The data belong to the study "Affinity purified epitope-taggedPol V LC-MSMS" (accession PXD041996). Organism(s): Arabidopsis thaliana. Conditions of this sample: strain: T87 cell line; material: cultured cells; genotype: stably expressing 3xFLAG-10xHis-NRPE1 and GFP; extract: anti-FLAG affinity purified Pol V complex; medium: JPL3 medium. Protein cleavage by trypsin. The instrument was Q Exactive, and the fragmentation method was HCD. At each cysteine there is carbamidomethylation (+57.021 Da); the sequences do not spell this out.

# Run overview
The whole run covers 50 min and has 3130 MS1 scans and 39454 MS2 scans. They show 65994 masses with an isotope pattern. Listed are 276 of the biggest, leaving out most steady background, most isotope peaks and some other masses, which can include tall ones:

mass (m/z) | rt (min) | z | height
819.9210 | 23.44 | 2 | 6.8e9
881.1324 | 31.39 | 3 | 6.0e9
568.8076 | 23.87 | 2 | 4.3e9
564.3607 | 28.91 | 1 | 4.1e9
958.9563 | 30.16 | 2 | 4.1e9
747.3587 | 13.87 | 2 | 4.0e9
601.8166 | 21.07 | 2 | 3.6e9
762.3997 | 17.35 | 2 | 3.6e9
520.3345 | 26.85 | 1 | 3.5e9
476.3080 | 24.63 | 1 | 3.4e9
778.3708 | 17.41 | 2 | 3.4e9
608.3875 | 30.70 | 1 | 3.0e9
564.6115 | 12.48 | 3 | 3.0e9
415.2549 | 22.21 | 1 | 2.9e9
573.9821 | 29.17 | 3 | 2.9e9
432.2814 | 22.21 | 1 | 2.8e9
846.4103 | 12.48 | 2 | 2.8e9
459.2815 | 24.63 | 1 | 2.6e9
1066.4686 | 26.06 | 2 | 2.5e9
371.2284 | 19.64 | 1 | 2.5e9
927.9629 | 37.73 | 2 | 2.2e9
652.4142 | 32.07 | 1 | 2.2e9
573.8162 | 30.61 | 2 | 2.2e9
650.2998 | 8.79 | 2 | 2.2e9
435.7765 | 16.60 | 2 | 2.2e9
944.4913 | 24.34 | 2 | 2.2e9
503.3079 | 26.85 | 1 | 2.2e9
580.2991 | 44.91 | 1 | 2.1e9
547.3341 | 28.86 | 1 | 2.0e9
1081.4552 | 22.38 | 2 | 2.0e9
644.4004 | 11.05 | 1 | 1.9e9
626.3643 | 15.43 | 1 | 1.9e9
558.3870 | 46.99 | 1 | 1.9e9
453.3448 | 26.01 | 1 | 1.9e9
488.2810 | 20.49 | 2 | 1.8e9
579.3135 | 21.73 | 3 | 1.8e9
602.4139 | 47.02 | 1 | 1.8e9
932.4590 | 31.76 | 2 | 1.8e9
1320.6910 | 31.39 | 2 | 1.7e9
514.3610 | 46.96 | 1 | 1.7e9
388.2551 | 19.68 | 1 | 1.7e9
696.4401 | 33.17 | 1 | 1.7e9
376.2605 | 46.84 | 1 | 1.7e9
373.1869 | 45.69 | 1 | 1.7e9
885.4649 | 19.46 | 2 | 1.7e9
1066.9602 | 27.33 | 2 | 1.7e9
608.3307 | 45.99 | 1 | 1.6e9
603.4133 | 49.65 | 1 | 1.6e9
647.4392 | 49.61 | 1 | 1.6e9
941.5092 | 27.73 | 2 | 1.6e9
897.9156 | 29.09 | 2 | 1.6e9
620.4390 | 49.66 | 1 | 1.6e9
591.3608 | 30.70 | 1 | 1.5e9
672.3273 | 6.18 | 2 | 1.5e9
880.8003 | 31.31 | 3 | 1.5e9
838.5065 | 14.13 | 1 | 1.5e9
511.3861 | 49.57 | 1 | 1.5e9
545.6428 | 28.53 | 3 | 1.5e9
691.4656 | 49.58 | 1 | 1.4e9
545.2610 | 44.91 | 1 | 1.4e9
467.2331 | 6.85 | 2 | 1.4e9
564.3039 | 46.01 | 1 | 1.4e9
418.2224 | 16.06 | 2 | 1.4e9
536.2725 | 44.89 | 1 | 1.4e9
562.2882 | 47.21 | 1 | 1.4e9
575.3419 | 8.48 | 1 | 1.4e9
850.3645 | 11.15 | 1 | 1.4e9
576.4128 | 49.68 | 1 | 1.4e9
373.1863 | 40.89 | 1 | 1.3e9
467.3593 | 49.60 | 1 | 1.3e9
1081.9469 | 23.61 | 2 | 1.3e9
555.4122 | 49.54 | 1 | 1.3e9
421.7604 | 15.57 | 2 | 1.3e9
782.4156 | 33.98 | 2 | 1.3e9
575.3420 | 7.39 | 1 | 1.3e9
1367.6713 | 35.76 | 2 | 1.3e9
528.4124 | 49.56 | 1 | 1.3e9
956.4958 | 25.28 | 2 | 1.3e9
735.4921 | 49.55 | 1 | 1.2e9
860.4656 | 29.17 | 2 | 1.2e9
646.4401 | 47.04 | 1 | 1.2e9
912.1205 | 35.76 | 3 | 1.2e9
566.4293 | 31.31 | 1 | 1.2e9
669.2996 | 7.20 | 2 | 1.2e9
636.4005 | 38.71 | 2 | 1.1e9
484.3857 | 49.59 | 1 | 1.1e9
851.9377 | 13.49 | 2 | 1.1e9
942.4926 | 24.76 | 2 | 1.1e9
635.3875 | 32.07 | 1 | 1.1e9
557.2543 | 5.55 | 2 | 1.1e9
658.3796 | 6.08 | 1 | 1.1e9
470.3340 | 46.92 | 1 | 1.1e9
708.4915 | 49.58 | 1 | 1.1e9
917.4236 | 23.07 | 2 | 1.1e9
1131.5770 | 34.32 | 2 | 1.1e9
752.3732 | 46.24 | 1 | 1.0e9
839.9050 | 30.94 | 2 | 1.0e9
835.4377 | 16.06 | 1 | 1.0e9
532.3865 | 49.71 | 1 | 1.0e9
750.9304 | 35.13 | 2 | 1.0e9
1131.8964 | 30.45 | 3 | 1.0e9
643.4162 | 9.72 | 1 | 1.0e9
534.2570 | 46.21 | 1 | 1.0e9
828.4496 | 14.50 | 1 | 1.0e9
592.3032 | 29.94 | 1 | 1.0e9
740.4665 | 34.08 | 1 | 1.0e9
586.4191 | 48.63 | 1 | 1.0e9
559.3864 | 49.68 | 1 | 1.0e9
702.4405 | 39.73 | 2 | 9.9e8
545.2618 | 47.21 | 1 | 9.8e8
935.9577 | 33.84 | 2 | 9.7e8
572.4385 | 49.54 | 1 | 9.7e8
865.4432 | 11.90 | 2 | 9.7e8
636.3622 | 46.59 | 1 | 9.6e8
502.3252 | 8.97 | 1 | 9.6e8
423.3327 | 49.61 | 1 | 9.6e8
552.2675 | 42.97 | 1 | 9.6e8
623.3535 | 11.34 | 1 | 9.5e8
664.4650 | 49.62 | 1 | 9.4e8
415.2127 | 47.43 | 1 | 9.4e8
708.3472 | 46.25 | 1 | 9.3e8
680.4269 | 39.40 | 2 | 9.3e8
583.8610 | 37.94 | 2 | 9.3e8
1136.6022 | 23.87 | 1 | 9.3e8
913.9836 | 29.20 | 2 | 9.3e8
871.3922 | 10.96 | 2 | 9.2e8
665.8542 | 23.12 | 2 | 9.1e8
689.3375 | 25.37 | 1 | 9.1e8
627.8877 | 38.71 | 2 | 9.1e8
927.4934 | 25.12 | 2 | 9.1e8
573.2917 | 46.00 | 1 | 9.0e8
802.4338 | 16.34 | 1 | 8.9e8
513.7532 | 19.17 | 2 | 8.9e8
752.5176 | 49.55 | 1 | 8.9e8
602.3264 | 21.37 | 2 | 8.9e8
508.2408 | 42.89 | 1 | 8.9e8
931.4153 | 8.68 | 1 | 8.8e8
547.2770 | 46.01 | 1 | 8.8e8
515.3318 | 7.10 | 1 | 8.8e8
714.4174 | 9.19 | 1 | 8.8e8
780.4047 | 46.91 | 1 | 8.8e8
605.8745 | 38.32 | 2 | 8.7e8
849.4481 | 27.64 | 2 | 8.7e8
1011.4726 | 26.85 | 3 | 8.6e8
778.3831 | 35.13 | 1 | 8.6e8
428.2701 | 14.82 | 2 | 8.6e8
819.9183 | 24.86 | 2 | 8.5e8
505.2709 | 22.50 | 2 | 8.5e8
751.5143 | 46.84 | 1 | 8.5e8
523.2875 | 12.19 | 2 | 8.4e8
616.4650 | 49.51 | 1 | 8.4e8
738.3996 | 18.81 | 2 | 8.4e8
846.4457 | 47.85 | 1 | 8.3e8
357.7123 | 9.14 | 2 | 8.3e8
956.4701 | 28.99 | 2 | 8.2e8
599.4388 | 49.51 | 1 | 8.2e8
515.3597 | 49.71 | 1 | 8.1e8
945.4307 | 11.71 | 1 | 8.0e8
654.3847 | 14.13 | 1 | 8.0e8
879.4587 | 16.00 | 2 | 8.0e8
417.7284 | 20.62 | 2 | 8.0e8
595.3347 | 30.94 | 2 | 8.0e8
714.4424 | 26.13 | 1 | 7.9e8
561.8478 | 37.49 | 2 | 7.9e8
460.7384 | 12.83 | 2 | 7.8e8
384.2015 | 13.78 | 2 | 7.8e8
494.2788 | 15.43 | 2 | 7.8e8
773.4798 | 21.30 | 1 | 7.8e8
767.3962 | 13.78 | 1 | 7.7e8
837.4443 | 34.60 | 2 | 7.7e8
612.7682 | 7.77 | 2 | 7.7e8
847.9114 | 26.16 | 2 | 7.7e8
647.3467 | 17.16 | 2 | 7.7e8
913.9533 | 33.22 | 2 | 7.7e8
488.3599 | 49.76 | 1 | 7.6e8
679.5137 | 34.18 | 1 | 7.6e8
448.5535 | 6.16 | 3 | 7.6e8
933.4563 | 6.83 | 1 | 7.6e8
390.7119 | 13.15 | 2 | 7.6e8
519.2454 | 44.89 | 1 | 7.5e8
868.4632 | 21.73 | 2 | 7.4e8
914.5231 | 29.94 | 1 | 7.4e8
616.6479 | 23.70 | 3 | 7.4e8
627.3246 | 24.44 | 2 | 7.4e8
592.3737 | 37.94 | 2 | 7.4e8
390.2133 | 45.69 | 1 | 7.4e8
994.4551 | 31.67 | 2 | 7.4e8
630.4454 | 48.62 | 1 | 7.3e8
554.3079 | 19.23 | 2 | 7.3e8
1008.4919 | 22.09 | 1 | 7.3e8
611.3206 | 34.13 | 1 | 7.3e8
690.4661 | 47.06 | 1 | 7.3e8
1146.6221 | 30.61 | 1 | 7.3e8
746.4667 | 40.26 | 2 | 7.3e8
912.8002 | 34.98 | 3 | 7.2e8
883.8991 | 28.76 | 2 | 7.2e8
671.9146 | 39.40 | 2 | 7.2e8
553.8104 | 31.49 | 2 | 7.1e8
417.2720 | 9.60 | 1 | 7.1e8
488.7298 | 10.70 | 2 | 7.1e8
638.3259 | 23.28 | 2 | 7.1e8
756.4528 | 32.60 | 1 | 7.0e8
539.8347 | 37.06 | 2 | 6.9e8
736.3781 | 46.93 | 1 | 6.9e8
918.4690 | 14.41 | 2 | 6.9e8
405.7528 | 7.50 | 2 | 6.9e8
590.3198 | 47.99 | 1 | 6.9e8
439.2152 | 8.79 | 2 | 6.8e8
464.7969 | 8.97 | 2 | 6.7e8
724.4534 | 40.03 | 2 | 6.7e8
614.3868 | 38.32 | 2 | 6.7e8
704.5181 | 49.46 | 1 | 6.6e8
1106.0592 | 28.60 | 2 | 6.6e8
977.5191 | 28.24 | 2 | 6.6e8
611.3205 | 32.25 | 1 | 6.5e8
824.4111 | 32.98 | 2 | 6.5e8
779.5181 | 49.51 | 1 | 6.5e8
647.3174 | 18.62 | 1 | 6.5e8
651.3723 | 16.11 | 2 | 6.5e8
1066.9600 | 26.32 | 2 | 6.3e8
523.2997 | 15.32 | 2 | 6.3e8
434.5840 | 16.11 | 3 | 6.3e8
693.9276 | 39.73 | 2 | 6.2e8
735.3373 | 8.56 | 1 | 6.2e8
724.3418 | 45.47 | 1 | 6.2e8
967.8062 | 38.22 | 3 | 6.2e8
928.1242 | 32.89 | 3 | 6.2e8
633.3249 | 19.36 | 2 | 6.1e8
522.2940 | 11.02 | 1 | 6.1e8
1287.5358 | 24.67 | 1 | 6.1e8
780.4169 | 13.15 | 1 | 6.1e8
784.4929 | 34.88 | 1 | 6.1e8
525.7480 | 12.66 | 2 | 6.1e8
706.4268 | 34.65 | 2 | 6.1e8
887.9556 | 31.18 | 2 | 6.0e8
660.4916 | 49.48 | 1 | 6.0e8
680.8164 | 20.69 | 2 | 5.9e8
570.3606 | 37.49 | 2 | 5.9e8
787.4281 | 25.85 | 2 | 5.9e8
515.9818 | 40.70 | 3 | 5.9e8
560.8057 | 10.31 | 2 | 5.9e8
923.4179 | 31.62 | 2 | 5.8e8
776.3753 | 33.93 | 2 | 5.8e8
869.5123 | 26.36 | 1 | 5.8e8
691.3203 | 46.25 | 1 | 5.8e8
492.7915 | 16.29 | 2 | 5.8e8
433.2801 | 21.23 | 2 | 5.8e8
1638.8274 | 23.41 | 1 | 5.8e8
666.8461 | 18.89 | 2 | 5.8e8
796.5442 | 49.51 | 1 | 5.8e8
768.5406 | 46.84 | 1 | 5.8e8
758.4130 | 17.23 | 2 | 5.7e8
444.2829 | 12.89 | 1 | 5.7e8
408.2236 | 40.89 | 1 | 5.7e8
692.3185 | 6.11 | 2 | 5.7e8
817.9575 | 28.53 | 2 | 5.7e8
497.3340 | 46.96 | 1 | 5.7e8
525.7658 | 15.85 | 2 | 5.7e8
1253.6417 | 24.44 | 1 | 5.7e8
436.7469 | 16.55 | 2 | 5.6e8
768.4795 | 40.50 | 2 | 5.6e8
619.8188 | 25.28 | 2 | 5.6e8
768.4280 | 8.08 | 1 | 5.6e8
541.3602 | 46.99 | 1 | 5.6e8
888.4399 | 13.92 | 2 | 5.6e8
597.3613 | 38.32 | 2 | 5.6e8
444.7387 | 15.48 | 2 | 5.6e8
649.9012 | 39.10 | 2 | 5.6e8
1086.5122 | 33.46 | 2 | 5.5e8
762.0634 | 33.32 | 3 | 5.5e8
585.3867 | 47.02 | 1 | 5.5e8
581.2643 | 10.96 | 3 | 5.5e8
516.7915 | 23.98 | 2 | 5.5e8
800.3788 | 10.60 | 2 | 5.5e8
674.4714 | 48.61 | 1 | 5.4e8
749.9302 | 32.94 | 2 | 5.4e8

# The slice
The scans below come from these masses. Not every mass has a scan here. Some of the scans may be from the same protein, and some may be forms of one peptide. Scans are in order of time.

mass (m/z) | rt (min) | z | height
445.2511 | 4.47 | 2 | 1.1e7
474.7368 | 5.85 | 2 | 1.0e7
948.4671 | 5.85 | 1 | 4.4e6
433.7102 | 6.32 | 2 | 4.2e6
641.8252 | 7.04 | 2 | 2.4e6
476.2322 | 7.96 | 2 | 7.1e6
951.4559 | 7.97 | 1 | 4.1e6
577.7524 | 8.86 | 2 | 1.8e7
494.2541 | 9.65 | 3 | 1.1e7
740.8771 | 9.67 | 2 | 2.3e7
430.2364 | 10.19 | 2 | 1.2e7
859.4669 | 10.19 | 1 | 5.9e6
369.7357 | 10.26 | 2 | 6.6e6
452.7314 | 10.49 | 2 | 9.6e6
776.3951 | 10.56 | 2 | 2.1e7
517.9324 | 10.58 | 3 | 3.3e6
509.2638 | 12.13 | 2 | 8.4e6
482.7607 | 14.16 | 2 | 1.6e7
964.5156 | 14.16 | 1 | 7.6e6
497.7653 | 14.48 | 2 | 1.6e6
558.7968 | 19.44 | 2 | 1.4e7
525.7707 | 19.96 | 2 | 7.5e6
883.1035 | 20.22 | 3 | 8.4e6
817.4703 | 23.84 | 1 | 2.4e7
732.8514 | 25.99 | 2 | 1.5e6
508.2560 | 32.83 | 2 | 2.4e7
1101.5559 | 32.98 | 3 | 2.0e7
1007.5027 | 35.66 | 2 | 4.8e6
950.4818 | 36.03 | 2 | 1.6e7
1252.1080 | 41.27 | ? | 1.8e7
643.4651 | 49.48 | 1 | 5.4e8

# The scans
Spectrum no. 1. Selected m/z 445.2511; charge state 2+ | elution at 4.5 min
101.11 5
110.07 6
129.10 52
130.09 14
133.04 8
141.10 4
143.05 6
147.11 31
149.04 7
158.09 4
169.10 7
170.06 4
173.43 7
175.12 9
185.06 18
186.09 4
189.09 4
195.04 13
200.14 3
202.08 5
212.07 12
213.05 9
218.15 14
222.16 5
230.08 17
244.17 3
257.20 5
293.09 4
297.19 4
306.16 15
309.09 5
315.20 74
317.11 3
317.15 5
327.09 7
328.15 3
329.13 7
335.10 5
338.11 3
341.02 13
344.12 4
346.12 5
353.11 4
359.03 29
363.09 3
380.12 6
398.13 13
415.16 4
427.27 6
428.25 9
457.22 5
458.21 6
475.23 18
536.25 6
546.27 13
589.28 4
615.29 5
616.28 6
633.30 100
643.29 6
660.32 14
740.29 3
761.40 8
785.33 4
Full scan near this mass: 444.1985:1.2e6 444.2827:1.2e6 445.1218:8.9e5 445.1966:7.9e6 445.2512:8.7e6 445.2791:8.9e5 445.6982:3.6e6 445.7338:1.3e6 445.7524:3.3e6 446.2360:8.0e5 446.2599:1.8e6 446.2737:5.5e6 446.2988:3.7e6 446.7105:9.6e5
Hits:
1. KKPTEMR: very strong, 98%
Protein: Serine/arginine-rich SC35-like splicing factor SCL30A (SCL30A, Q9LHP2) (or a close relative)
Matched peaks:
633.30,y5
306.16,y2
175.12,y1
761.40,y6
536.25,y4
616.28,y5-NH3
317.15,y5^2+
615.29,y5-H2O
257.20,b2
101.11,a1
158.09,y1-NH3
328.15,internal PTE
Probably co-isolated: DNNACPAK, charge 2, m/z 445.20; its peaks: y1 147.11, y2 218.15, b2 230.08, y3 315.20, b3 344.12, b4 415.16, y4 475.23, y5 546.27, y6 660.32

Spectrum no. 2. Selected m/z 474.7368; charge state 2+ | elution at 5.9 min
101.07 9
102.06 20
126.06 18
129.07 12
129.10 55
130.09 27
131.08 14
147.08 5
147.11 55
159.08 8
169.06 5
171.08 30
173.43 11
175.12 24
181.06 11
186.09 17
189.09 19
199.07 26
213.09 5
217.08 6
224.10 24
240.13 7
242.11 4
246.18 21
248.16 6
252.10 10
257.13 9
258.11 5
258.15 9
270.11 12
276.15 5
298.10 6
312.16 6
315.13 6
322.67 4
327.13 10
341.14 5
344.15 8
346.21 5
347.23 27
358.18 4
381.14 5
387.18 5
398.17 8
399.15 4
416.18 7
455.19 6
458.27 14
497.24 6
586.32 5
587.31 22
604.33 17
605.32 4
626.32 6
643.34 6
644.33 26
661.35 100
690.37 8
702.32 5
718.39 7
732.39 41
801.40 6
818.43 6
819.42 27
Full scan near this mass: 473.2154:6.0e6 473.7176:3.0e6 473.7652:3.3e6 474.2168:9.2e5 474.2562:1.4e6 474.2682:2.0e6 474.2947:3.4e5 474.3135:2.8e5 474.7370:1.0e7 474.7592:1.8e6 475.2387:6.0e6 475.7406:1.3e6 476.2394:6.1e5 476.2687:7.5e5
Hits:
1. ESAGQETVK: very strong, 99%
Protein: Proteasome subunit alpha type-7-A (PAD1, P30186)
Matched peaks:
661.35,y6
147.11,y1
129.10,y1-H2O
732.39,y7
347.23,y3
130.09,y1-NH3
819.42,y8
199.07,b2-H2O
644.33,y6-NH3
587.31,y5-NH3
246.18,y2
102.06,a1
189.09,a2
186.09,internal GQ
604.33,y5
131.08,internal SA-CO
129.07,internal AG
270.11,b3-H2O
327.13,b4-H2O
257.13,internal AGQ
101.07,immonium Q
159.08,internal SA
416.18,internal GQET
643.34,y6-H2O
315.13,internal GQE
217.08,b2
455.19,b5-H2O
586.32,y5-H2O
258.11,internal QE
322.67,y6-NH3^2+
358.18,y7-NH3^2+

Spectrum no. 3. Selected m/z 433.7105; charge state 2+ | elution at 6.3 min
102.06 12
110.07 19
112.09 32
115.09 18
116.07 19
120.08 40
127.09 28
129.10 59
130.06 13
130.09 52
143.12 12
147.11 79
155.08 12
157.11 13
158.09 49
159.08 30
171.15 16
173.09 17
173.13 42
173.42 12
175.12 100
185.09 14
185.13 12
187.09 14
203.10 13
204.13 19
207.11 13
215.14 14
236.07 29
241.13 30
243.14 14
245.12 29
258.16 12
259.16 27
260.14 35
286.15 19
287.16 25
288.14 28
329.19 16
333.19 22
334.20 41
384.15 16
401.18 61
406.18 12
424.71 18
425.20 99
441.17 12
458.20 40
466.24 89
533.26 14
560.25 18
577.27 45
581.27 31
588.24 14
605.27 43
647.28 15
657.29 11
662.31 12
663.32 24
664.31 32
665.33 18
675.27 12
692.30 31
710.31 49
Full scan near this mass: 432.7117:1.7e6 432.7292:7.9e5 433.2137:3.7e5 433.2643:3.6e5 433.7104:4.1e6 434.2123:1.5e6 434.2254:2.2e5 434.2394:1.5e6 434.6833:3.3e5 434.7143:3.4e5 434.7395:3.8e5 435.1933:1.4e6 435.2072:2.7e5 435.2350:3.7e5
Hits:
1. REDGFSR: very strong, 99%
Protein: RNA-binding protein CP29B, chloroplastic (CP29B, Q9ZUU4) (or a close relative)
Matched peaks:
175.12,y1
425.20,p-NH3^2+
466.24,y4
401.18,b3
158.09,y1-NH3
710.31,y6
577.27,a5
605.27,b5
120.08,immonium F
458.20,b4
112.09,immonium R-NH3
692.30,b6
581.27,y5
245.12,y2-NH3
286.15,b2
424.71,p-H2O^2+
384.15,b3-NH3
588.24,b5-NH3
157.11,y1-H2O
675.27,b6-NH3
102.06,immonium E
258.16,a2

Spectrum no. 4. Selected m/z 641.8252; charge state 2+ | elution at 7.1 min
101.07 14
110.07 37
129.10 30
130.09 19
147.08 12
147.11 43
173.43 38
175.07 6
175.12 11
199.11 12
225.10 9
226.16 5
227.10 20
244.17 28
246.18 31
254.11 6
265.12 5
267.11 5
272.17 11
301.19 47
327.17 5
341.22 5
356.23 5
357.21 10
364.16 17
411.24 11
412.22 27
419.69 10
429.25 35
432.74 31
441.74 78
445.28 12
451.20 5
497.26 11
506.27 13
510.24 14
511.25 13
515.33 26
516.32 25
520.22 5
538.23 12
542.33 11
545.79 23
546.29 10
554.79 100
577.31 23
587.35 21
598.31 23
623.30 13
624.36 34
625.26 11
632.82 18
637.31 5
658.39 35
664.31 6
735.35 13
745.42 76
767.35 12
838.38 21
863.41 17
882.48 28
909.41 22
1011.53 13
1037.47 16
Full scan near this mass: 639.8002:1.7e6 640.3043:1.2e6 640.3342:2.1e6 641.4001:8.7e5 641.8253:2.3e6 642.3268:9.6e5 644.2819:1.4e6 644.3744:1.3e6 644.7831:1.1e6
Hits:
1. SSPEHSAAAAQVK: very strong, 99%
Protein: Heterogeneous nuclear ribonucleoprotein Q (LIF2, Q9ASP6)
Matched peaks:
554.79,y11^2+
441.74,y9^2+
745.42,y8
147.11,y1
110.07,immonium H
658.39,y7
246.18,y2
432.74,y9-H2O^2+
129.10,y1-H2O
882.48,y9
516.32,y5
598.31,y12^2+
545.79,y11-H2O^2+
909.41,b10
838.38,b9
587.35,y6
227.10,internal PE
130.09,y1-NH3
632.82,p-H2O^2+
364.16,internal PEH
1037.47,b11
101.07,immonium Q
510.24,b11-H2O^2+
1011.53,y10
506.27,y10^2+
538.23,b5
767.35,b8
199.11,internal PE-CO
445.28,y4
147.08,a2
625.26,b6
497.26,y10-H2O^2+
357.21,y3-NH3
419.69,b9^2+
546.29,y11-NH3^2+
225.10,internal HS
175.07,b2
254.11,b3-H2O
451.20,internal SPEH
356.23,y3-H2O
520.22,b5-H2O
267.11,internal EH

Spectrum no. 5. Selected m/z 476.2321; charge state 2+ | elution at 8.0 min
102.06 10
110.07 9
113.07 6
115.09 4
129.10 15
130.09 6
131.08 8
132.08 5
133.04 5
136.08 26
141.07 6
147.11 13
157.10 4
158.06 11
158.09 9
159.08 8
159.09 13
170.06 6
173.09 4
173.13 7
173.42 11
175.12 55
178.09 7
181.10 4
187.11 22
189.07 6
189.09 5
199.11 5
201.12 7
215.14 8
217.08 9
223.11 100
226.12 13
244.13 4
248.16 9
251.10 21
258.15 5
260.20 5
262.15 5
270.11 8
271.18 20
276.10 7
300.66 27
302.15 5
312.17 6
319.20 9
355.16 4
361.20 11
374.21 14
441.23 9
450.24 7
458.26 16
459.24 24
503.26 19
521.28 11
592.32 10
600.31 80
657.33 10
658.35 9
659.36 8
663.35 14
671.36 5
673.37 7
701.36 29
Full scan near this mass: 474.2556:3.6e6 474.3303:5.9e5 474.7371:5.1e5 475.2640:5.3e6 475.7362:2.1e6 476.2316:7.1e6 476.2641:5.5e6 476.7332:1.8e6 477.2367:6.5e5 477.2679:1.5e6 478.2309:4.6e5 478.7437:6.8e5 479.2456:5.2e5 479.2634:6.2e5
Hits:
1. SYTPEQAR: strong, 95%
Protein: Serine/arginine-rich SC35-like splicing factor SCL30A (SCL30A, Q9LHP2)
Matched peaks:
223.11,a2
600.31,y5
175.12,y1
701.36,y6
300.66,y5^2+
136.08,immonium Y
251.10,b2
503.26,y4
374.21,y3
102.06,immonium E
158.09,y1-NH3
199.11,internal TP
355.16,internal PEQ
181.10,internal TP-H2O

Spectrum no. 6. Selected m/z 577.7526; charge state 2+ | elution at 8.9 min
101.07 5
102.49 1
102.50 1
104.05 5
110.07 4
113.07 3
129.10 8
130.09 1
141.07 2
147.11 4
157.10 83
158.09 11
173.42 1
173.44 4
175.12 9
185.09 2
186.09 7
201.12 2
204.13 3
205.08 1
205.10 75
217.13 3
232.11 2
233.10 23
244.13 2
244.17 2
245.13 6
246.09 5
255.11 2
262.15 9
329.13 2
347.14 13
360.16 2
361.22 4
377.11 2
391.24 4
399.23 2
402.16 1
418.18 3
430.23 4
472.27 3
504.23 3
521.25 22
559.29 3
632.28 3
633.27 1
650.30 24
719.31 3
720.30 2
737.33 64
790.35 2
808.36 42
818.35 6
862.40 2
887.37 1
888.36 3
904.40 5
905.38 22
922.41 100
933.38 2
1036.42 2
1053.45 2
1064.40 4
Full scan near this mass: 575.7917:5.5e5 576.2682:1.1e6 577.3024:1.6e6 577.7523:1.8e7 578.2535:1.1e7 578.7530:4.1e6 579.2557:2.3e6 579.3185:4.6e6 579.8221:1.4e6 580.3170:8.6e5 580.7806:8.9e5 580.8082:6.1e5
Hits:
1. TMNASECVSR: very strong, 99%
Protein: Heat shock 70 kDa protein 15 (HSP70-15, F4HQD4) (or a close relative)
Matched peaks:
922.41,y8
205.10,a2
737.33,y6
808.36,y7
650.30,y5
233.10,b2
905.38,y8-NH3
521.25,y4
347.14,b3
158.09,y1-NH3
175.12,y1
262.15,y2
186.09,internal NA
904.40,y8-H2O
246.09,internal MN
104.05,immonium M
361.22,y3
418.18,b4
719.31,y6-H2O
632.28,y5-H2O
504.23,y4-NH3
1036.42,y9-NH3
329.13,b3-H2O
790.35,y7-H2O
377.11,internal SEC
1053.45,y9
720.30,y6-NH3
360.16,y6-H2O^2+
633.27,y5-NH3
402.16,internal NASE

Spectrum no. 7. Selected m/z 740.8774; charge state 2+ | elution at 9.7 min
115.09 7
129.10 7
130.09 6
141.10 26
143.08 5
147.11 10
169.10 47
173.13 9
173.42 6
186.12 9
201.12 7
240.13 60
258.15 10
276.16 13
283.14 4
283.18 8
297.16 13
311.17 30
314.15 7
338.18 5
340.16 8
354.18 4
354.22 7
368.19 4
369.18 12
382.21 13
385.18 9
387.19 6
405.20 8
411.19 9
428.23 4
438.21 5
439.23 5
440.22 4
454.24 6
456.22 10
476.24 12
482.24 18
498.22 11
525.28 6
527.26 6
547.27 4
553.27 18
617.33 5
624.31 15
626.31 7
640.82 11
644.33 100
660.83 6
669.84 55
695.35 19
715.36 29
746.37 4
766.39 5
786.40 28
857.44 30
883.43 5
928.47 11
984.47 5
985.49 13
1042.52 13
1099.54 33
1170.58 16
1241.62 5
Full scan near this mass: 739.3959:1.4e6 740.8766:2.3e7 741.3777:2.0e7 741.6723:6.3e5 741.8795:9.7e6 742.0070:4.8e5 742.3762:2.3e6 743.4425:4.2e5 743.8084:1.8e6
Hits:
1. AAPAAGGGAAAAPAAEEK: very strong, 99%
Protein: Large ribosomal subunit protein P1w (RPP1A, Q8LCW9)
Matched peaks:
644.33,y6
240.13,b3
669.84,y16^2+
169.10,internal AP
1099.54,y13
857.44,y9
311.17,b4
715.36,y7
786.40,y8
141.10,internal AP-CO
695.35,b10
553.27,b8
1170.58,y14
624.31,b9
382.21,b5
1042.52,y12
985.49,y11
297.16,internal PAAG
276.16,y2
369.18,internal PAAE
476.24,y4
498.22,internal PAAEE
928.47,y10
147.11,y1
258.15,y2-H2O
283.18,a4
405.20,y3
626.31,y6-H2O
115.09,a2
129.10,y1-H2O
660.83,y16-H2O^2+
387.19,y3-H2O
525.28,a8
130.09,y1-NH3
439.23,b6
1241.62,y15
766.39,b11
143.08,b2
354.18,internal PAAGG
547.27,y5

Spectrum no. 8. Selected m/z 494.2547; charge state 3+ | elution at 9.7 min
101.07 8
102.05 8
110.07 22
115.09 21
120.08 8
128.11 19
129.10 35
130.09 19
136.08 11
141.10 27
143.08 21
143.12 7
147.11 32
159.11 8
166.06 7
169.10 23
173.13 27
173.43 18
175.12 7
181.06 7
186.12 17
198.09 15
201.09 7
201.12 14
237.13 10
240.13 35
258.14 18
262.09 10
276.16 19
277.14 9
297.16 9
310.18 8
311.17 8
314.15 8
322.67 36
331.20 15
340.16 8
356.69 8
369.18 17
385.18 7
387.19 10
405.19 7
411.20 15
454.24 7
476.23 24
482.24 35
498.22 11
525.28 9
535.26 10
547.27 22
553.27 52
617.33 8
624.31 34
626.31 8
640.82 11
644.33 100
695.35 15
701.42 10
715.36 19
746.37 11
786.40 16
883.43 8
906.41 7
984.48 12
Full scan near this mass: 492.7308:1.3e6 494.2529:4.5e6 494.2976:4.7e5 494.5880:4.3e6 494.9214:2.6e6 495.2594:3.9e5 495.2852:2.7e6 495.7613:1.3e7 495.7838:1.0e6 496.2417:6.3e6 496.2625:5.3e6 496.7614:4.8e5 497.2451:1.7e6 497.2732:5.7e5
The same neutral mass as scan 7, in a different charge state and at about the same time. The peaks in common include that scan's b10, y1, y2, y4, y5, y6, y7 and y8.
Hits:
1. AAPAAGGGAAAAPAAEEK: very strong, 99%
Protein: Large ribosomal subunit protein P1w (RPP1A, Q8LCW9)
Matched peaks:
644.33,y6
553.27,b8
322.67,y6^2+
129.10,y1-H2O
240.13,b3
624.31,b9
147.11,y1
141.10,internal AP-CO
476.23,y4
169.10,internal AP
547.27,y5
115.09,a2
143.08,b2
276.16,y2
130.09,y1-NH3
715.36,y7
258.14,y2-H2O
369.18,internal PAAE
786.40,y8
695.35,b10
411.20,internal PAAGGG
498.22,internal PAAEE
387.19,y3-H2O
535.26,b8-H2O
297.16,internal PAAG
525.28,a8
311.17,b4
626.31,y6-H2O
102.05,immonium E
201.09,internal AE

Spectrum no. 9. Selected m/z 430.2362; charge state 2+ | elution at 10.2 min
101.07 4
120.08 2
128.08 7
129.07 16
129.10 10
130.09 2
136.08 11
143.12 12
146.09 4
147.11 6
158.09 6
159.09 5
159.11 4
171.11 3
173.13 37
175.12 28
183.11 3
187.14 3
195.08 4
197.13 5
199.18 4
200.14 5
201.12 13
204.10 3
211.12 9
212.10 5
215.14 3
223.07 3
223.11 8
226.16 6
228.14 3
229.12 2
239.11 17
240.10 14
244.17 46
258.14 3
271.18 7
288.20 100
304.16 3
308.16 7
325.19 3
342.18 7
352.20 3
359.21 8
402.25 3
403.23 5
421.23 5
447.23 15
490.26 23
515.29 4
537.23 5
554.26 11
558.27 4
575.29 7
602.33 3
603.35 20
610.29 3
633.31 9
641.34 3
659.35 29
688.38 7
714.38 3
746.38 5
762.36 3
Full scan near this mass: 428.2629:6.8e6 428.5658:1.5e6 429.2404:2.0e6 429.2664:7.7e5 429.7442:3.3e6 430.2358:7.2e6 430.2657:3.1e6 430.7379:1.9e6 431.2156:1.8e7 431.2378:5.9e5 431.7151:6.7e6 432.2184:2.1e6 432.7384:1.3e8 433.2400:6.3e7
Hits:
1. QQISDIR: very strong, 99%
Protein: Cystathionine beta-lyase, chloroplastic (At3g57050, P53780)
Matched peaks:
288.20,y2
175.12,y1
490.26,y4
603.35,y5
239.11,b2-H2O
240.10,b2-NH3
554.26,b5-H2O
271.18,y2-NH3
158.09,y1-NH3
403.23,y3
421.23,p-H2O^2+
101.07,a1
352.20,b3-H2O
714.38,y6-NH3

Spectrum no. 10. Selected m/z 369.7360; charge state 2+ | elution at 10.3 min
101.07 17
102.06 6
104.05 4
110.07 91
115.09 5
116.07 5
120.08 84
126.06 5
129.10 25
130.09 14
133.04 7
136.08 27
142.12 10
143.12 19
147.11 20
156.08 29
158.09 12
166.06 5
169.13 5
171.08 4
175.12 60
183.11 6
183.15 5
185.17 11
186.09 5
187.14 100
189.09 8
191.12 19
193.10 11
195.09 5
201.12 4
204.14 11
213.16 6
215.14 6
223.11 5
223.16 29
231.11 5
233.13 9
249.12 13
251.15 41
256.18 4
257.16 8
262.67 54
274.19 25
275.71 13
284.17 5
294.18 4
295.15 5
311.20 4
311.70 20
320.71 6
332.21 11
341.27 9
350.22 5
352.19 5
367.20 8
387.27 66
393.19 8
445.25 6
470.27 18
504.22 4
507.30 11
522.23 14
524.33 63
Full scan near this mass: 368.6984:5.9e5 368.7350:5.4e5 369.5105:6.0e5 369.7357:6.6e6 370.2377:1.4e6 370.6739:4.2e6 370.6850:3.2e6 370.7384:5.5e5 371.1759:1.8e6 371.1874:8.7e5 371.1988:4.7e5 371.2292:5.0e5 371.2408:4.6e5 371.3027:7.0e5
Hits: no peptide assigned

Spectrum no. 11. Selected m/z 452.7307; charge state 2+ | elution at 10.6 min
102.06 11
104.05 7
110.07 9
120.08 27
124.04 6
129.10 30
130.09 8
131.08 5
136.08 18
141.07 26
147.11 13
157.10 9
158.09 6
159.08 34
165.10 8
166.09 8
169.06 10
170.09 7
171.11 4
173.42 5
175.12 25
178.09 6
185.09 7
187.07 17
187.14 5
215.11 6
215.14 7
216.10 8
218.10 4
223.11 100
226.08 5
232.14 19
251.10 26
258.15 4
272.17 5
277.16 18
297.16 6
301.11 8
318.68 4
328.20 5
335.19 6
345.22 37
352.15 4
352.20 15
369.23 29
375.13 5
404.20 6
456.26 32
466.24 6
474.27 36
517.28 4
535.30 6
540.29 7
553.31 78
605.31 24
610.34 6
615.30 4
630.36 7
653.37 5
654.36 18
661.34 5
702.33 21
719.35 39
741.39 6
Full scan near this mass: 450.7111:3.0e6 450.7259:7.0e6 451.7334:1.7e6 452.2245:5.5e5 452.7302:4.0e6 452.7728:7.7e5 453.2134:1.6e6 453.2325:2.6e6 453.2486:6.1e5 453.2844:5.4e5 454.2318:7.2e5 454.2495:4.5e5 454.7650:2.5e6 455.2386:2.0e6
Hits:
1. SYTPSPPR: very strong, 99%
Protein: Serine/arginine-rich SC35-like splicing factor SCL30A (SCL30A, Q9LHP2) (or a close relative)
Matched peaks:
223.11,a2
553.31,y5
456.26,y4
369.23,y3
251.10,b2
175.12,y1
654.36,y6
136.08,immonium Y
277.16,y5^2+
352.20,y3-NH3
157.10,internal PS-CO
185.09,internal PS
158.09,y1-NH3
535.30,y5-H2O
272.17,y2
352.15,b3
318.68,y6-H2O^2+
Probably co-isolated: GENMELGR, charge 2, m/z 453.21; its peaks: b2 187.07, y2 232.14, b3 301.11, y3 345.22, y4 474.27, y5 605.31, y6 719.35

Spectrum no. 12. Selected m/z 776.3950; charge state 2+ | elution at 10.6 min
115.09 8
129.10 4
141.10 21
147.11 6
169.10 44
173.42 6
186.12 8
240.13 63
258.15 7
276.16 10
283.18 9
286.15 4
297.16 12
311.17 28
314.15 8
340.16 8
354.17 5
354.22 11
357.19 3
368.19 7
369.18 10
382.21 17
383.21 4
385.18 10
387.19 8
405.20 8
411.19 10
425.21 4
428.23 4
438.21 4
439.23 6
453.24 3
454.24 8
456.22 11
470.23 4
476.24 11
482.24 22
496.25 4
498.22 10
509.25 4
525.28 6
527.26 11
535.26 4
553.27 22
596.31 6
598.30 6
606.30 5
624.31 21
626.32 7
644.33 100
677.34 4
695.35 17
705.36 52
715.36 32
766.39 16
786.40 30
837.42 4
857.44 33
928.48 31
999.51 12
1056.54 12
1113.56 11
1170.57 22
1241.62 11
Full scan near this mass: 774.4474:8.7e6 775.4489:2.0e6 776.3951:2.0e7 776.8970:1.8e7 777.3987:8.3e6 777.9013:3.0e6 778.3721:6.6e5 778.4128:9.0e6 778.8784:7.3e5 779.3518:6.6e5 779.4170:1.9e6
Compared with scan 8, the neutral mass is about 71.03 Da heavier. Shared peaks include that scan's y1, y2, y4, y6, y7 and y8. Shifted by that mass: that scan's b3 to 311.17 (b4 here), b4 to 382.21 (b5 here), b8 to 624.31 (b9 here), b9 to 695.35 (b10 here), b10 to 766.39 (b11 here).
Hits:
1. AAAPAAGGGAAAAPAAEEK: strong, 85%
2. AAPAAAGGGAAAAPAAEEK: very weak, 15%
Protein: Large ribosomal subunit protein P1w (RPP1A, Q8LCW9)
Matched peaks (top candidate):
644.33,y6
240.13,internal AAP
705.36,y17^2+
169.10,internal AP
857.44,y9
715.36,y7
928.48,y10
786.40,y8
311.17,b4
1170.57,y14
141.10,internal AP-CO
624.31,b9
382.21,b5
695.35,b10
766.39,b11
297.16,internal PAAG
1241.62,y15
476.24,y4
276.16,y2
498.22,internal PAAEE
369.18,internal PAAE
283.18,a4
115.09,a2
186.12,a3
405.20,y3
387.19,y3-H2O
626.32,y6-H2O
258.15,y2-H2O
596.31,a9
147.11,y1
606.30,b9-H2O
129.10,y1-H2O
837.42,b12
677.34,b10-H2O
453.24,b6

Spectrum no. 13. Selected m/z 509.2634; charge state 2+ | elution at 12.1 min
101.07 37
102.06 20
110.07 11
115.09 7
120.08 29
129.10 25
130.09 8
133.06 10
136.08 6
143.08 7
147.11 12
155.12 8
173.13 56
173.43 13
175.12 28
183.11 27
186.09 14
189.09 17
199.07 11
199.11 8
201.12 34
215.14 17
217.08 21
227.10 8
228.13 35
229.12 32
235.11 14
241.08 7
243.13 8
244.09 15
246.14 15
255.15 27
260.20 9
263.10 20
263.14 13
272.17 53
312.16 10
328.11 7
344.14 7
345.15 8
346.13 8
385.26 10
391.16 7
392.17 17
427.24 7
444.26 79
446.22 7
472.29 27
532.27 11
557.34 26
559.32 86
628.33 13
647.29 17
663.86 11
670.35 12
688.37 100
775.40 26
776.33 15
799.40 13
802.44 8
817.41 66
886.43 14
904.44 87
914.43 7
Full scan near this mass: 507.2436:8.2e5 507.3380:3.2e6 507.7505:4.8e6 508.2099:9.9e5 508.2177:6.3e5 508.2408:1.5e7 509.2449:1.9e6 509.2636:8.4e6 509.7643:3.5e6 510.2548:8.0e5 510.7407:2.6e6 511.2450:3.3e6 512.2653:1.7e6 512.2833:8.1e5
Hits:
1. LSEESSIPR: very strong, 99%
Protein: Metal-dependent protein hydrolase (At3g49320, A0A654FE90)
Matched peaks:
688.37,y6
904.44,y8
559.32,y5
817.41,y7
173.13,a2
272.17,y2
228.13,y4-NH3^2+
201.12,b2
175.12,y1
255.15,y2-NH3
472.29,y4
183.11,b2-H2O
217.08,internal SE
102.06,immonium E
189.09,internal SE-CO
886.43,y8-H2O
799.40,y7-H2O
670.35,y6-H2O
199.07,internal SE-H2O
312.16,b3-H2O
385.26,y3
346.13,internal SEE
328.11,internal SEE-H2O

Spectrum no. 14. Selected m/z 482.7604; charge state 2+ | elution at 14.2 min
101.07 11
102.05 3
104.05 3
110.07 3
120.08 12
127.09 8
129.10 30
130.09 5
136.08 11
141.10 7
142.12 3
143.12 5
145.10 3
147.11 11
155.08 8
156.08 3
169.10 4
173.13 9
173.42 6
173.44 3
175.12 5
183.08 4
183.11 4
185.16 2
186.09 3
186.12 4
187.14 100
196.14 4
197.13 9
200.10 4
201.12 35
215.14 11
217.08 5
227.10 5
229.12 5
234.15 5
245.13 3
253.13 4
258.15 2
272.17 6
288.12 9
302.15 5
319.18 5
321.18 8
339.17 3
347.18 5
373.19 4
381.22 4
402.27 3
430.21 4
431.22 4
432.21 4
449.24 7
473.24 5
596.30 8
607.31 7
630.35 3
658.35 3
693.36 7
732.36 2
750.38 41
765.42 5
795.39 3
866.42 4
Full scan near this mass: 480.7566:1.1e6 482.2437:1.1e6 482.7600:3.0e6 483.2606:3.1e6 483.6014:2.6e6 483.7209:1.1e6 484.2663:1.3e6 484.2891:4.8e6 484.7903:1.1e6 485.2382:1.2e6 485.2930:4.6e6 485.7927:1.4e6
Hits:
1. TIGPFQSSK: very strong, 99%
Protein: Heat shock 70 kDa protein 15 (HSP70-15, F4HQD4) (or a close relative)
Matched peaks:
187.14,a2
750.38,y7
129.10,y1-H2O
120.08,immonium F
101.07,immonium Q
215.14,b2
147.11,y1
197.13,b2-H2O
127.09,internal GP-CO
155.08,internal GP
321.18,y3
596.30,y5
693.36,y6
449.24,y4
302.15,internal GPF
234.15,y2
130.09,y1-NH3
347.18,y6^2+
430.21,internal GPFQ
432.21,y4-NH3
373.19,internal PFQ
431.22,y4-H2O
245.13,internal PF
732.36,y7-H2O

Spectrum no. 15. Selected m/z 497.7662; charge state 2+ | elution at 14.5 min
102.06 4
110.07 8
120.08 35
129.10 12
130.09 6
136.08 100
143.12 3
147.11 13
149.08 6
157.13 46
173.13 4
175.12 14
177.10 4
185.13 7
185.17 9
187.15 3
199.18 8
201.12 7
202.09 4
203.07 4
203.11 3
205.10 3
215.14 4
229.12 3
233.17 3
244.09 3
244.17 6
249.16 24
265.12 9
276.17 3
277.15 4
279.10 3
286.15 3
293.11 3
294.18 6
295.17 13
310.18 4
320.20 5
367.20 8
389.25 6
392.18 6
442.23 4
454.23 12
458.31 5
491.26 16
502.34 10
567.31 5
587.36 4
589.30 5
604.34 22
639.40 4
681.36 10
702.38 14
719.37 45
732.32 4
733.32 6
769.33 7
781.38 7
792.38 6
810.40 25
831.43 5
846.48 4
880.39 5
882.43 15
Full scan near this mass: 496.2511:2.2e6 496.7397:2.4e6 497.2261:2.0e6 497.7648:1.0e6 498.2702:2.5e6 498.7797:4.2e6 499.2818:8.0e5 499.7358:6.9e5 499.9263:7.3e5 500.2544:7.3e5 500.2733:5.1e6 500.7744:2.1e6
Hits:
1. AIENLSGYK: very strong, 99%
Protein: Outer envelope protein 64, mitochondrial (OM64, F4KCL7)
Matched peaks:
136.08,immonium Y
157.13,a2
810.40,y7
147.11,y1
454.23,y4
129.10,y1-H2O
681.36,y6
367.20,y3
185.13,b2
130.09,y1-NH3
567.31,y5
310.18,y2
102.06,immonium E

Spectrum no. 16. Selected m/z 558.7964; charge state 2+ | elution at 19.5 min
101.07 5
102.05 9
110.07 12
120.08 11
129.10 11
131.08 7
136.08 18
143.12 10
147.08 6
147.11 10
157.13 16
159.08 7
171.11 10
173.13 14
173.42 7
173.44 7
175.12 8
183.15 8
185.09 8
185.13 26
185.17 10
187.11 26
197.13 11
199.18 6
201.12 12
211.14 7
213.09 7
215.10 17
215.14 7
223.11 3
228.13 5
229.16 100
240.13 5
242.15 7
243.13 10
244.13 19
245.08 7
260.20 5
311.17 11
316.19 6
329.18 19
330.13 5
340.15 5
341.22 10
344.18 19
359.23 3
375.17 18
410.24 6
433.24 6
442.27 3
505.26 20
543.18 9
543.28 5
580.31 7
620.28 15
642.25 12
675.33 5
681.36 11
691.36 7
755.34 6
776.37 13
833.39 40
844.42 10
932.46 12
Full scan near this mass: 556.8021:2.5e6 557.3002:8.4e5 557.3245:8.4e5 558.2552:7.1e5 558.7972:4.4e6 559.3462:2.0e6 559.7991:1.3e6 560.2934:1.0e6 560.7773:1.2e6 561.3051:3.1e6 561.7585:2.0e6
Hits:
1. LAVGGVDGCLR: very strong, 99%
Protein: hypothetical protein (AT9943_LOCUS13405, A0A7G2ETE3)
Matched peaks:
833.39,y8
185.13,b2
505.26,y4
157.13,a2
620.28,y5
776.37,y7
932.46,y9
341.22,b4
175.12,y1
228.13,internal AVG

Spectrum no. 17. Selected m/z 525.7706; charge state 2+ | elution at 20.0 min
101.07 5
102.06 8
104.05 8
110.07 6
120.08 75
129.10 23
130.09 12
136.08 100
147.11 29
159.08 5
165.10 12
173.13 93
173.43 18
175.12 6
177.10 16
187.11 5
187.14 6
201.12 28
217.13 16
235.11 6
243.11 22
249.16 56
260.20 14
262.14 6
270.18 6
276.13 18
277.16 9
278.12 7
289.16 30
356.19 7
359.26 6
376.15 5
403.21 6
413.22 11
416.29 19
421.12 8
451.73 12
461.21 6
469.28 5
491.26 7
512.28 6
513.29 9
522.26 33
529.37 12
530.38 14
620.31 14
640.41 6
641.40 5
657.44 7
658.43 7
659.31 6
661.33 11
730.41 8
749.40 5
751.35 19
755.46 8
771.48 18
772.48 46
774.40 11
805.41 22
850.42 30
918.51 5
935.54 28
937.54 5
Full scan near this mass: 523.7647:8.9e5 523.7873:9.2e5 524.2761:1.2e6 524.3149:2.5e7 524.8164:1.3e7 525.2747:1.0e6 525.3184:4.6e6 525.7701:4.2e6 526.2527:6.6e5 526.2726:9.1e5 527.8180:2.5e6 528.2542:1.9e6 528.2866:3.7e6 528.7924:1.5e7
Hits:
1. SIVMECLAK: very strong, 98%
Protein: Metal-dependent protein hydrolase (At3g49320, A0A654FE90)
Matched peaks:
173.13,a2
850.42,y7
147.11,y1
201.12,b2
129.10,y1-H2O
751.35,y6
620.31,y5
130.09,y1-NH3
104.05,immonium M
102.06,immonium E
421.12,internal MEC
491.26,y4
Probably co-isolated: IYNQLGVIK, charge 2, m/z 524.32; its peaks: y2 260.20, b2 277.16, y3 359.26, y4 416.29, y5 529.37, y7 771.48

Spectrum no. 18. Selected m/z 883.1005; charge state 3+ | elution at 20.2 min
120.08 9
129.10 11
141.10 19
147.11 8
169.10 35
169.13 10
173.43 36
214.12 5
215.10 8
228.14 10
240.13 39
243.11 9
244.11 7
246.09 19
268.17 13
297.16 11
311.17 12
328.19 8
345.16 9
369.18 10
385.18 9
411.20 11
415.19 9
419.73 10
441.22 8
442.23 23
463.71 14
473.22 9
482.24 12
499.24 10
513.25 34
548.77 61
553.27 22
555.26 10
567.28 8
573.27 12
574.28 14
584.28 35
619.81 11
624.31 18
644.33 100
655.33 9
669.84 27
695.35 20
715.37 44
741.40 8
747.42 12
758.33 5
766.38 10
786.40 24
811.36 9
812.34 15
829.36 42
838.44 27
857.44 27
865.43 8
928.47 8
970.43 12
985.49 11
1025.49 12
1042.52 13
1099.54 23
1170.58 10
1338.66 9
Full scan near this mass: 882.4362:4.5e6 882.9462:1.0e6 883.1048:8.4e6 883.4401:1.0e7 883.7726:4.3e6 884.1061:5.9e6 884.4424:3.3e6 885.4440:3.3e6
Relative to scan 12, this peptide measures about 1095.50 Da heavier. Shared peaks include that scan's y1, y6, y7, y8, y9, y10 and y14.
Hits:
1. MNVGAGGGGGAPVAAAAPAAGGGAAAAPAAEEK: very strong, 99%
Protein: Large ribosomal subunit protein P1w (RPP1A, Q8LCW9)
Matched peaks:
644.33,y6
715.37,y7
829.36,b11
240.13,internal AAP
169.10,internal AP
513.25,y12-NH3^2+
669.84,y16^2+
857.44,y9
786.40,y8
1099.54,y13
141.10,internal AP-CO
246.09,b2
812.34,b11-NH3
268.17,internal APV
1042.52,y12
1025.49,b13
311.17,internal AAAP
985.49,y11
411.20,internal PAAGGG
297.16,internal PAAG
129.10,y1-H2O
369.18,internal PAAE
228.14,internal VGA
1170.58,y14
1338.66,y16
811.36,b11-H2O
243.11,internal GAGG
345.16,b3
473.22,b5
147.11,y1
928.47,y10
214.12,internal NV
758.33,b10

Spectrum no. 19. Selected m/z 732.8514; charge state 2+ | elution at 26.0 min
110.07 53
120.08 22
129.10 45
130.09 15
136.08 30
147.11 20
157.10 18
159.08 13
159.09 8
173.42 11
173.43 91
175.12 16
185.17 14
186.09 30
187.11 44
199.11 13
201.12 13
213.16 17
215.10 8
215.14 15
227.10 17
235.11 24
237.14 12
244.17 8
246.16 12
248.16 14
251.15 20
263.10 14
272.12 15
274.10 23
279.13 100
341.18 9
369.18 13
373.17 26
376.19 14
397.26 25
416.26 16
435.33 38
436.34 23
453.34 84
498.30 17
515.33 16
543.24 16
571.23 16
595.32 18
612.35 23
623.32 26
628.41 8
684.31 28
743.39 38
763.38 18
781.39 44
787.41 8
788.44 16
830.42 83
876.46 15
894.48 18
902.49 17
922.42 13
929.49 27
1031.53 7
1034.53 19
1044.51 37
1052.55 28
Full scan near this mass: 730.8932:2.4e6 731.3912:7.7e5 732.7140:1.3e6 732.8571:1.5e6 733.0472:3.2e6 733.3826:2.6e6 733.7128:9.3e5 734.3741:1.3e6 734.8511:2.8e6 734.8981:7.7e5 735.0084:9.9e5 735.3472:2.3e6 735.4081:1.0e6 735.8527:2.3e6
Hits:
1. DFGNENCLVAVAR: strong, 90%
Protein: Heat shock 70 kDa protein 15 (HSP70-15, F4HQD4) (or a close relative)
Matched peaks:
235.11,a2
120.08,immonium F
498.30,y5-NH3
902.49,y8
416.26,y4
175.12,y1
788.44,y7
515.33,y5
263.10,b2
246.16,y2
628.41,y6
1031.53,y9

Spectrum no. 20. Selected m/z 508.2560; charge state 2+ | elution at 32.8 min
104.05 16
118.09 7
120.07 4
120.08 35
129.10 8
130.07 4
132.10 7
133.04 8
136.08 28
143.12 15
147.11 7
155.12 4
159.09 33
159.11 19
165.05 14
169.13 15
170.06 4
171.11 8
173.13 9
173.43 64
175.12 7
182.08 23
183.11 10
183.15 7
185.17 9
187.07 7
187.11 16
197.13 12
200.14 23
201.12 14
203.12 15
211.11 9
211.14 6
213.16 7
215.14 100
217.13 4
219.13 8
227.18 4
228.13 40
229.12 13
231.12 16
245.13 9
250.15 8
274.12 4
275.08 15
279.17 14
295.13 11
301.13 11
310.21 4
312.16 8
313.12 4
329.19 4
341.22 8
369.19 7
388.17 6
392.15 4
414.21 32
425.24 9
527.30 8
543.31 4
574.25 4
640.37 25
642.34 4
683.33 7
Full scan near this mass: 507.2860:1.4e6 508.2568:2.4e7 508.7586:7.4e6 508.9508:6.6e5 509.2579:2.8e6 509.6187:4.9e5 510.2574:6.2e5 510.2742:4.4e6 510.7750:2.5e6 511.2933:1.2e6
Hits:
1. INWICNPV: very strong, 99%
Protein: Large ribosomal subunit protein eL15z (RPL15A, O23515) (or a close relative)
Matched peaks:
215.14,y2
228.13,b2
159.09,immonium W
414.21,b3
200.14,a2
197.13,y2-H2O
211.11,b2-NH3
527.30,b4
133.04,immonium C(cam)
312.16,y3-NH3
118.09,y1
388.17,internal ICN
329.19,y3
574.25,internal NWIC

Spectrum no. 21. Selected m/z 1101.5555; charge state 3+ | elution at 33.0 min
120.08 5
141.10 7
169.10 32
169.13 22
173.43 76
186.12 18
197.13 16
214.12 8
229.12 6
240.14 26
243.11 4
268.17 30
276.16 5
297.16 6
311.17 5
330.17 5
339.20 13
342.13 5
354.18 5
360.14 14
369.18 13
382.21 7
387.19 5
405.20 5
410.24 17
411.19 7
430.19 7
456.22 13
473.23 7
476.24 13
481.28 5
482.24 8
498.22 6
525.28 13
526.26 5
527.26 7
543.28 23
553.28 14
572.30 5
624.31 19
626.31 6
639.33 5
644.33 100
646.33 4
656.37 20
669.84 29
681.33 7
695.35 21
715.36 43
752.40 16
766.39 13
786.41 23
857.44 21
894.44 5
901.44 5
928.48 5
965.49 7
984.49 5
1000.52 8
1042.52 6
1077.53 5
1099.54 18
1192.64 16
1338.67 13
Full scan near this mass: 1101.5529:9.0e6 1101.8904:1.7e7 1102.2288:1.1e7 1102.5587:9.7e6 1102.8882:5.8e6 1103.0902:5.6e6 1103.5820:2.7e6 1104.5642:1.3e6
Against scan 18, this peptide measures about 655.36 Da heavier. The peaks in common include that scan's y7, y8, y9, y10, y12, y13, y16 and y16^2+. Moved by the same mass: that scan's b2 to 901.44 (b8 here), b3 to 1000.52 (b9 here).
Hits:
1. NVTDLIMNVGAGGGGGAPVAAAAPAAGGGAAAAPAAEEK: strong, 90%
Protein: Large ribosomal subunit protein P1w (RPP1A, Q8LCW9)
Matched peaks:
644.33,y6
715.36,y7
169.10,internal AP
268.17,internal APV
669.84,y16^2+
240.14,internal AAP
543.28,b5
786.41,y8
169.13,internal PV-CO
857.44,y9
656.37,b6
1099.54,y13
186.12,a2
410.24,internal PVAAA
197.13,internal PV
525.28,b5-H2O
1338.67,y16
456.22,y10-NH3^2+
369.18,internal PAAE
476.24,y4
339.20,internal APVA
214.12,b2
1000.52,b9
430.19,b4
141.10,internal AP-CO
965.49,y24-NH3^2+
498.22,internal PAAEE
626.31,y6-H2O
229.12,internal DL
297.16,b3-H2O
1042.52,y12
330.17,internal TDL
526.26,b5-NH3
311.17,internal AAAP
387.19,y3-H2O
276.16,y2
481.28,internal PVAAAA
928.48,y10
354.18,internal PAAGG
901.44,b8
639.33,b6-NH3
405.20,y3
243.11,internal GAGG

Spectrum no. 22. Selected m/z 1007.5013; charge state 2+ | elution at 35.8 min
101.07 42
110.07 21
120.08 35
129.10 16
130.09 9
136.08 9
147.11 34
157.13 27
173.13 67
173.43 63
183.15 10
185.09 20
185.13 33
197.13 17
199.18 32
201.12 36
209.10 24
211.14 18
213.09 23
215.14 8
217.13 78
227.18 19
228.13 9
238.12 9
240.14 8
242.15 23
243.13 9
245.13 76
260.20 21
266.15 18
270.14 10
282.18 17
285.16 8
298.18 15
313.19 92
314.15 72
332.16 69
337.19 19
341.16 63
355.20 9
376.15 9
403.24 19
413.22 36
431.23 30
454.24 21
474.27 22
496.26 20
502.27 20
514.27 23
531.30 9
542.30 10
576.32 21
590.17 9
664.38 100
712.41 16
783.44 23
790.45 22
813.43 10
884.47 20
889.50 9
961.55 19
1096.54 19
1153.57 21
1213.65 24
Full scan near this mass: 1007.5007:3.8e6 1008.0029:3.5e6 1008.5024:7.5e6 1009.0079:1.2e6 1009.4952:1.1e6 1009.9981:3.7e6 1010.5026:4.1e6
Hits:
1. SLPFSVTEGPDGYPLIHAN: strong, 90%
Protein: Heat shock 70 kDa protein 15 (HSP70-15, F4HQD4) (or a close relative)
Matched peaks:
664.38,y6
314.15,internal PFS-H2O
332.16,internal PFS
173.13,a2
341.16,y3
201.12,b2
120.08,immonium F
431.23,internal PFSV
514.27,b5-H2O
110.07,immonium H
1153.57,y11
454.24,y4
884.47,y8
1096.54,y10
298.18,b3
136.08,immonium Y

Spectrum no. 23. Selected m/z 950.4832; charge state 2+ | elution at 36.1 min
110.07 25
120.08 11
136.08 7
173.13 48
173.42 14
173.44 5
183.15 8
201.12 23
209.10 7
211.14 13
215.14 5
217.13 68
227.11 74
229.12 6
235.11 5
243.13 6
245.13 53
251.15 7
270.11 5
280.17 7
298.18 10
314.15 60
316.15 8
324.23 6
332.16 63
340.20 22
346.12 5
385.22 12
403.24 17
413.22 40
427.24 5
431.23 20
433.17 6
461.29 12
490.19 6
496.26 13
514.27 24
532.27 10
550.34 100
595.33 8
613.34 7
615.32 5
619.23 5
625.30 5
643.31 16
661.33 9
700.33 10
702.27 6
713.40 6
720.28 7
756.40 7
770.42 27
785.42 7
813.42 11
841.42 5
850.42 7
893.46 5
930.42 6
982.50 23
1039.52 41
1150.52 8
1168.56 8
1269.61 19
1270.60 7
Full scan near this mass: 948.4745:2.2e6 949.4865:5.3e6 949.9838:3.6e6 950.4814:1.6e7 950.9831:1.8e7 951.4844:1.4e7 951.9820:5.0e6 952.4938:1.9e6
Compared with scan 22, the neutral mass is about 114.04 Da lighter. Recurring here: that scan's b2 and b3. Shifted by that mass: that scan's y3 to 227.11 (y2 here), y4 to 340.20 (y3 here), y6 to 550.34 (y5 here), y8 to 770.42 (y7 here), y10 to 982.50 (y9 here).
Hits:
1. SLPFSVTEGPDGYPLIHA: very strong, 99%
Protein: Heat shock 70 kDa protein 15 (HSP70-15, F4HQD4) (or a close relative)
Matched peaks:
550.34,y5
227.11,y2
217.13,internal PF-CO
332.16,internal PFS
314.15,internal PFS-H2O
245.13,internal PF
173.13,a2
1039.52,y10
770.42,y7
110.07,immonium H
514.27,b5-H2O
201.12,b2
982.50,y9
340.20,y3
431.23,internal PFSV
1269.61,y12
643.31,internal PDGYPL
211.14,internal LP
461.29,internal PLIH
120.08,immonium F
298.18,b3
183.15,internal LP-CO
1168.56,y11
850.42,y16^2+
251.15,internal IH
280.17,b3-H2O
136.08,immonium Y
613.34,b6-H2O
209.10,y2-H2O
713.40,y6
324.23,internal PLI
235.11,internal FS
427.24,b4-H2O
270.11,internal GPD
841.42,y16-H2O^2+

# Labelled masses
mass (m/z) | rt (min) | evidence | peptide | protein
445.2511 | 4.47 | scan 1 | KKPTEMR | SCL30A (or a close relative)
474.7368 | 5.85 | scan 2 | ESAGQETVK | PAD1
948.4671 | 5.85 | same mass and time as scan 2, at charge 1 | ESAGQETVK | PAD1
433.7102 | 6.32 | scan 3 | REDGFSR | CP29B (or a close relative)
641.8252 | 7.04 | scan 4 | SSPEHSAAAAQVK | LIF2
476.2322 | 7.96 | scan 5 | SYTPEQAR | SCL30A
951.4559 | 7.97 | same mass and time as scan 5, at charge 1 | SYTPEQAR | SCL30A
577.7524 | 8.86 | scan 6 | TMNASECVSR | HSP70-15 (or a close relative)
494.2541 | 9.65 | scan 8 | AAPAAGGGAAAAPAAEEK | RPP1A
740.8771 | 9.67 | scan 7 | AAPAAGGGAAAAPAAEEK | RPP1A
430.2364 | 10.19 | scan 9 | QQISDIR | At3g57050
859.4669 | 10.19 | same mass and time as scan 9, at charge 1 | QQISDIR | At3g57050
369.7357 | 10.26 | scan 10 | unassigned | -
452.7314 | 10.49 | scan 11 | SYTPSPPR | SCL30A (or a close relative)
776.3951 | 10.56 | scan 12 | AAAPAAGGGAAAAPAAEEK | RPP1A
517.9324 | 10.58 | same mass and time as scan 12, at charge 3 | AAAPAAGGGAAAAPAAEEK | RPP1A
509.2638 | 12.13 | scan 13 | LSEESSIPR | Metal-dependent protein hydrolase (A0A654FE90)
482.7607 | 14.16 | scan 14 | TIGPFQSSK | HSP70-15 (or a close relative)
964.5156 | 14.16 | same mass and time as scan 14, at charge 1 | TIGPFQSSK | HSP70-15 (or a close relative)
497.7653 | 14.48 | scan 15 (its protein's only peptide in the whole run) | AIENLSGYK | OM64 (rests on one peptide)
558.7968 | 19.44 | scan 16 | LAVGGVDGCLR | hypothetical protein (A0A7G2ETE3)
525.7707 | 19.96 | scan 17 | SIVMECLAK | Metal-dependent protein hydrolase (A0A654FE90)
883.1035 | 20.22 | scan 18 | MNVGAGGGGGAPVAAAAPAAGGGAAAAPAAEEK | RPP1A
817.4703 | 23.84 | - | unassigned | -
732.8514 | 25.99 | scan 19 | DFGNENCLVAVAR | HSP70-15 (or a close relative)
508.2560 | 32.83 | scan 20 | INWICNPV | RPL15A (or a close relative)
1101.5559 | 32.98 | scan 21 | NVTDLIMNVGAGGGGGAPVAAAAPAAGGGAAAAPAAEEK | RPP1A
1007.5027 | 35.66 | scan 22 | SLPFSVTEGPDGYPLIHAN | HSP70-15 (or a close relative)
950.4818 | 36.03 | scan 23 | SLPFSVTEGPDGYPLIHA | HSP70-15 (or a close relative)
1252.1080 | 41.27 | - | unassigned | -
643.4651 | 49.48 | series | probably a PEG-type polymer or detergent, in a series 44.026 Da apart in neutral mass | -

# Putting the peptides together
- Scans 1, 5 and 11: 3 peptides of Serine/arginine-rich SC35-like splicing factor SCL30A (SCL30A, Q9LHP2). These scans cover residues 5-12, 118-124 and 227-234 of its 262 residues. 2 of the peptides could also come from a close relative.
- Scans 6, 14, 19, 22 and 23: 5 peptides of Heat shock 70 kDa protein 15 (HSP70-15, F4HQD4). These scans cover residues 7-19, 86-104, 362-371 and 466-474 of its 831 residues. Each could also come from a close relative.
- Scans 7, 8, 12, 18 and 21: 4 peptides of Large ribosomal subunit protein P1w (RPP1A, Q8LCW9). These scans cover residues 55-93 of its 112 residues.
- Scans 13 and 17: 2 peptides of Metal-dependent protein hydrolase (At3g49320, A0A654FE90). These scans cover residues 230-238 and 317-325 of its 354 residues.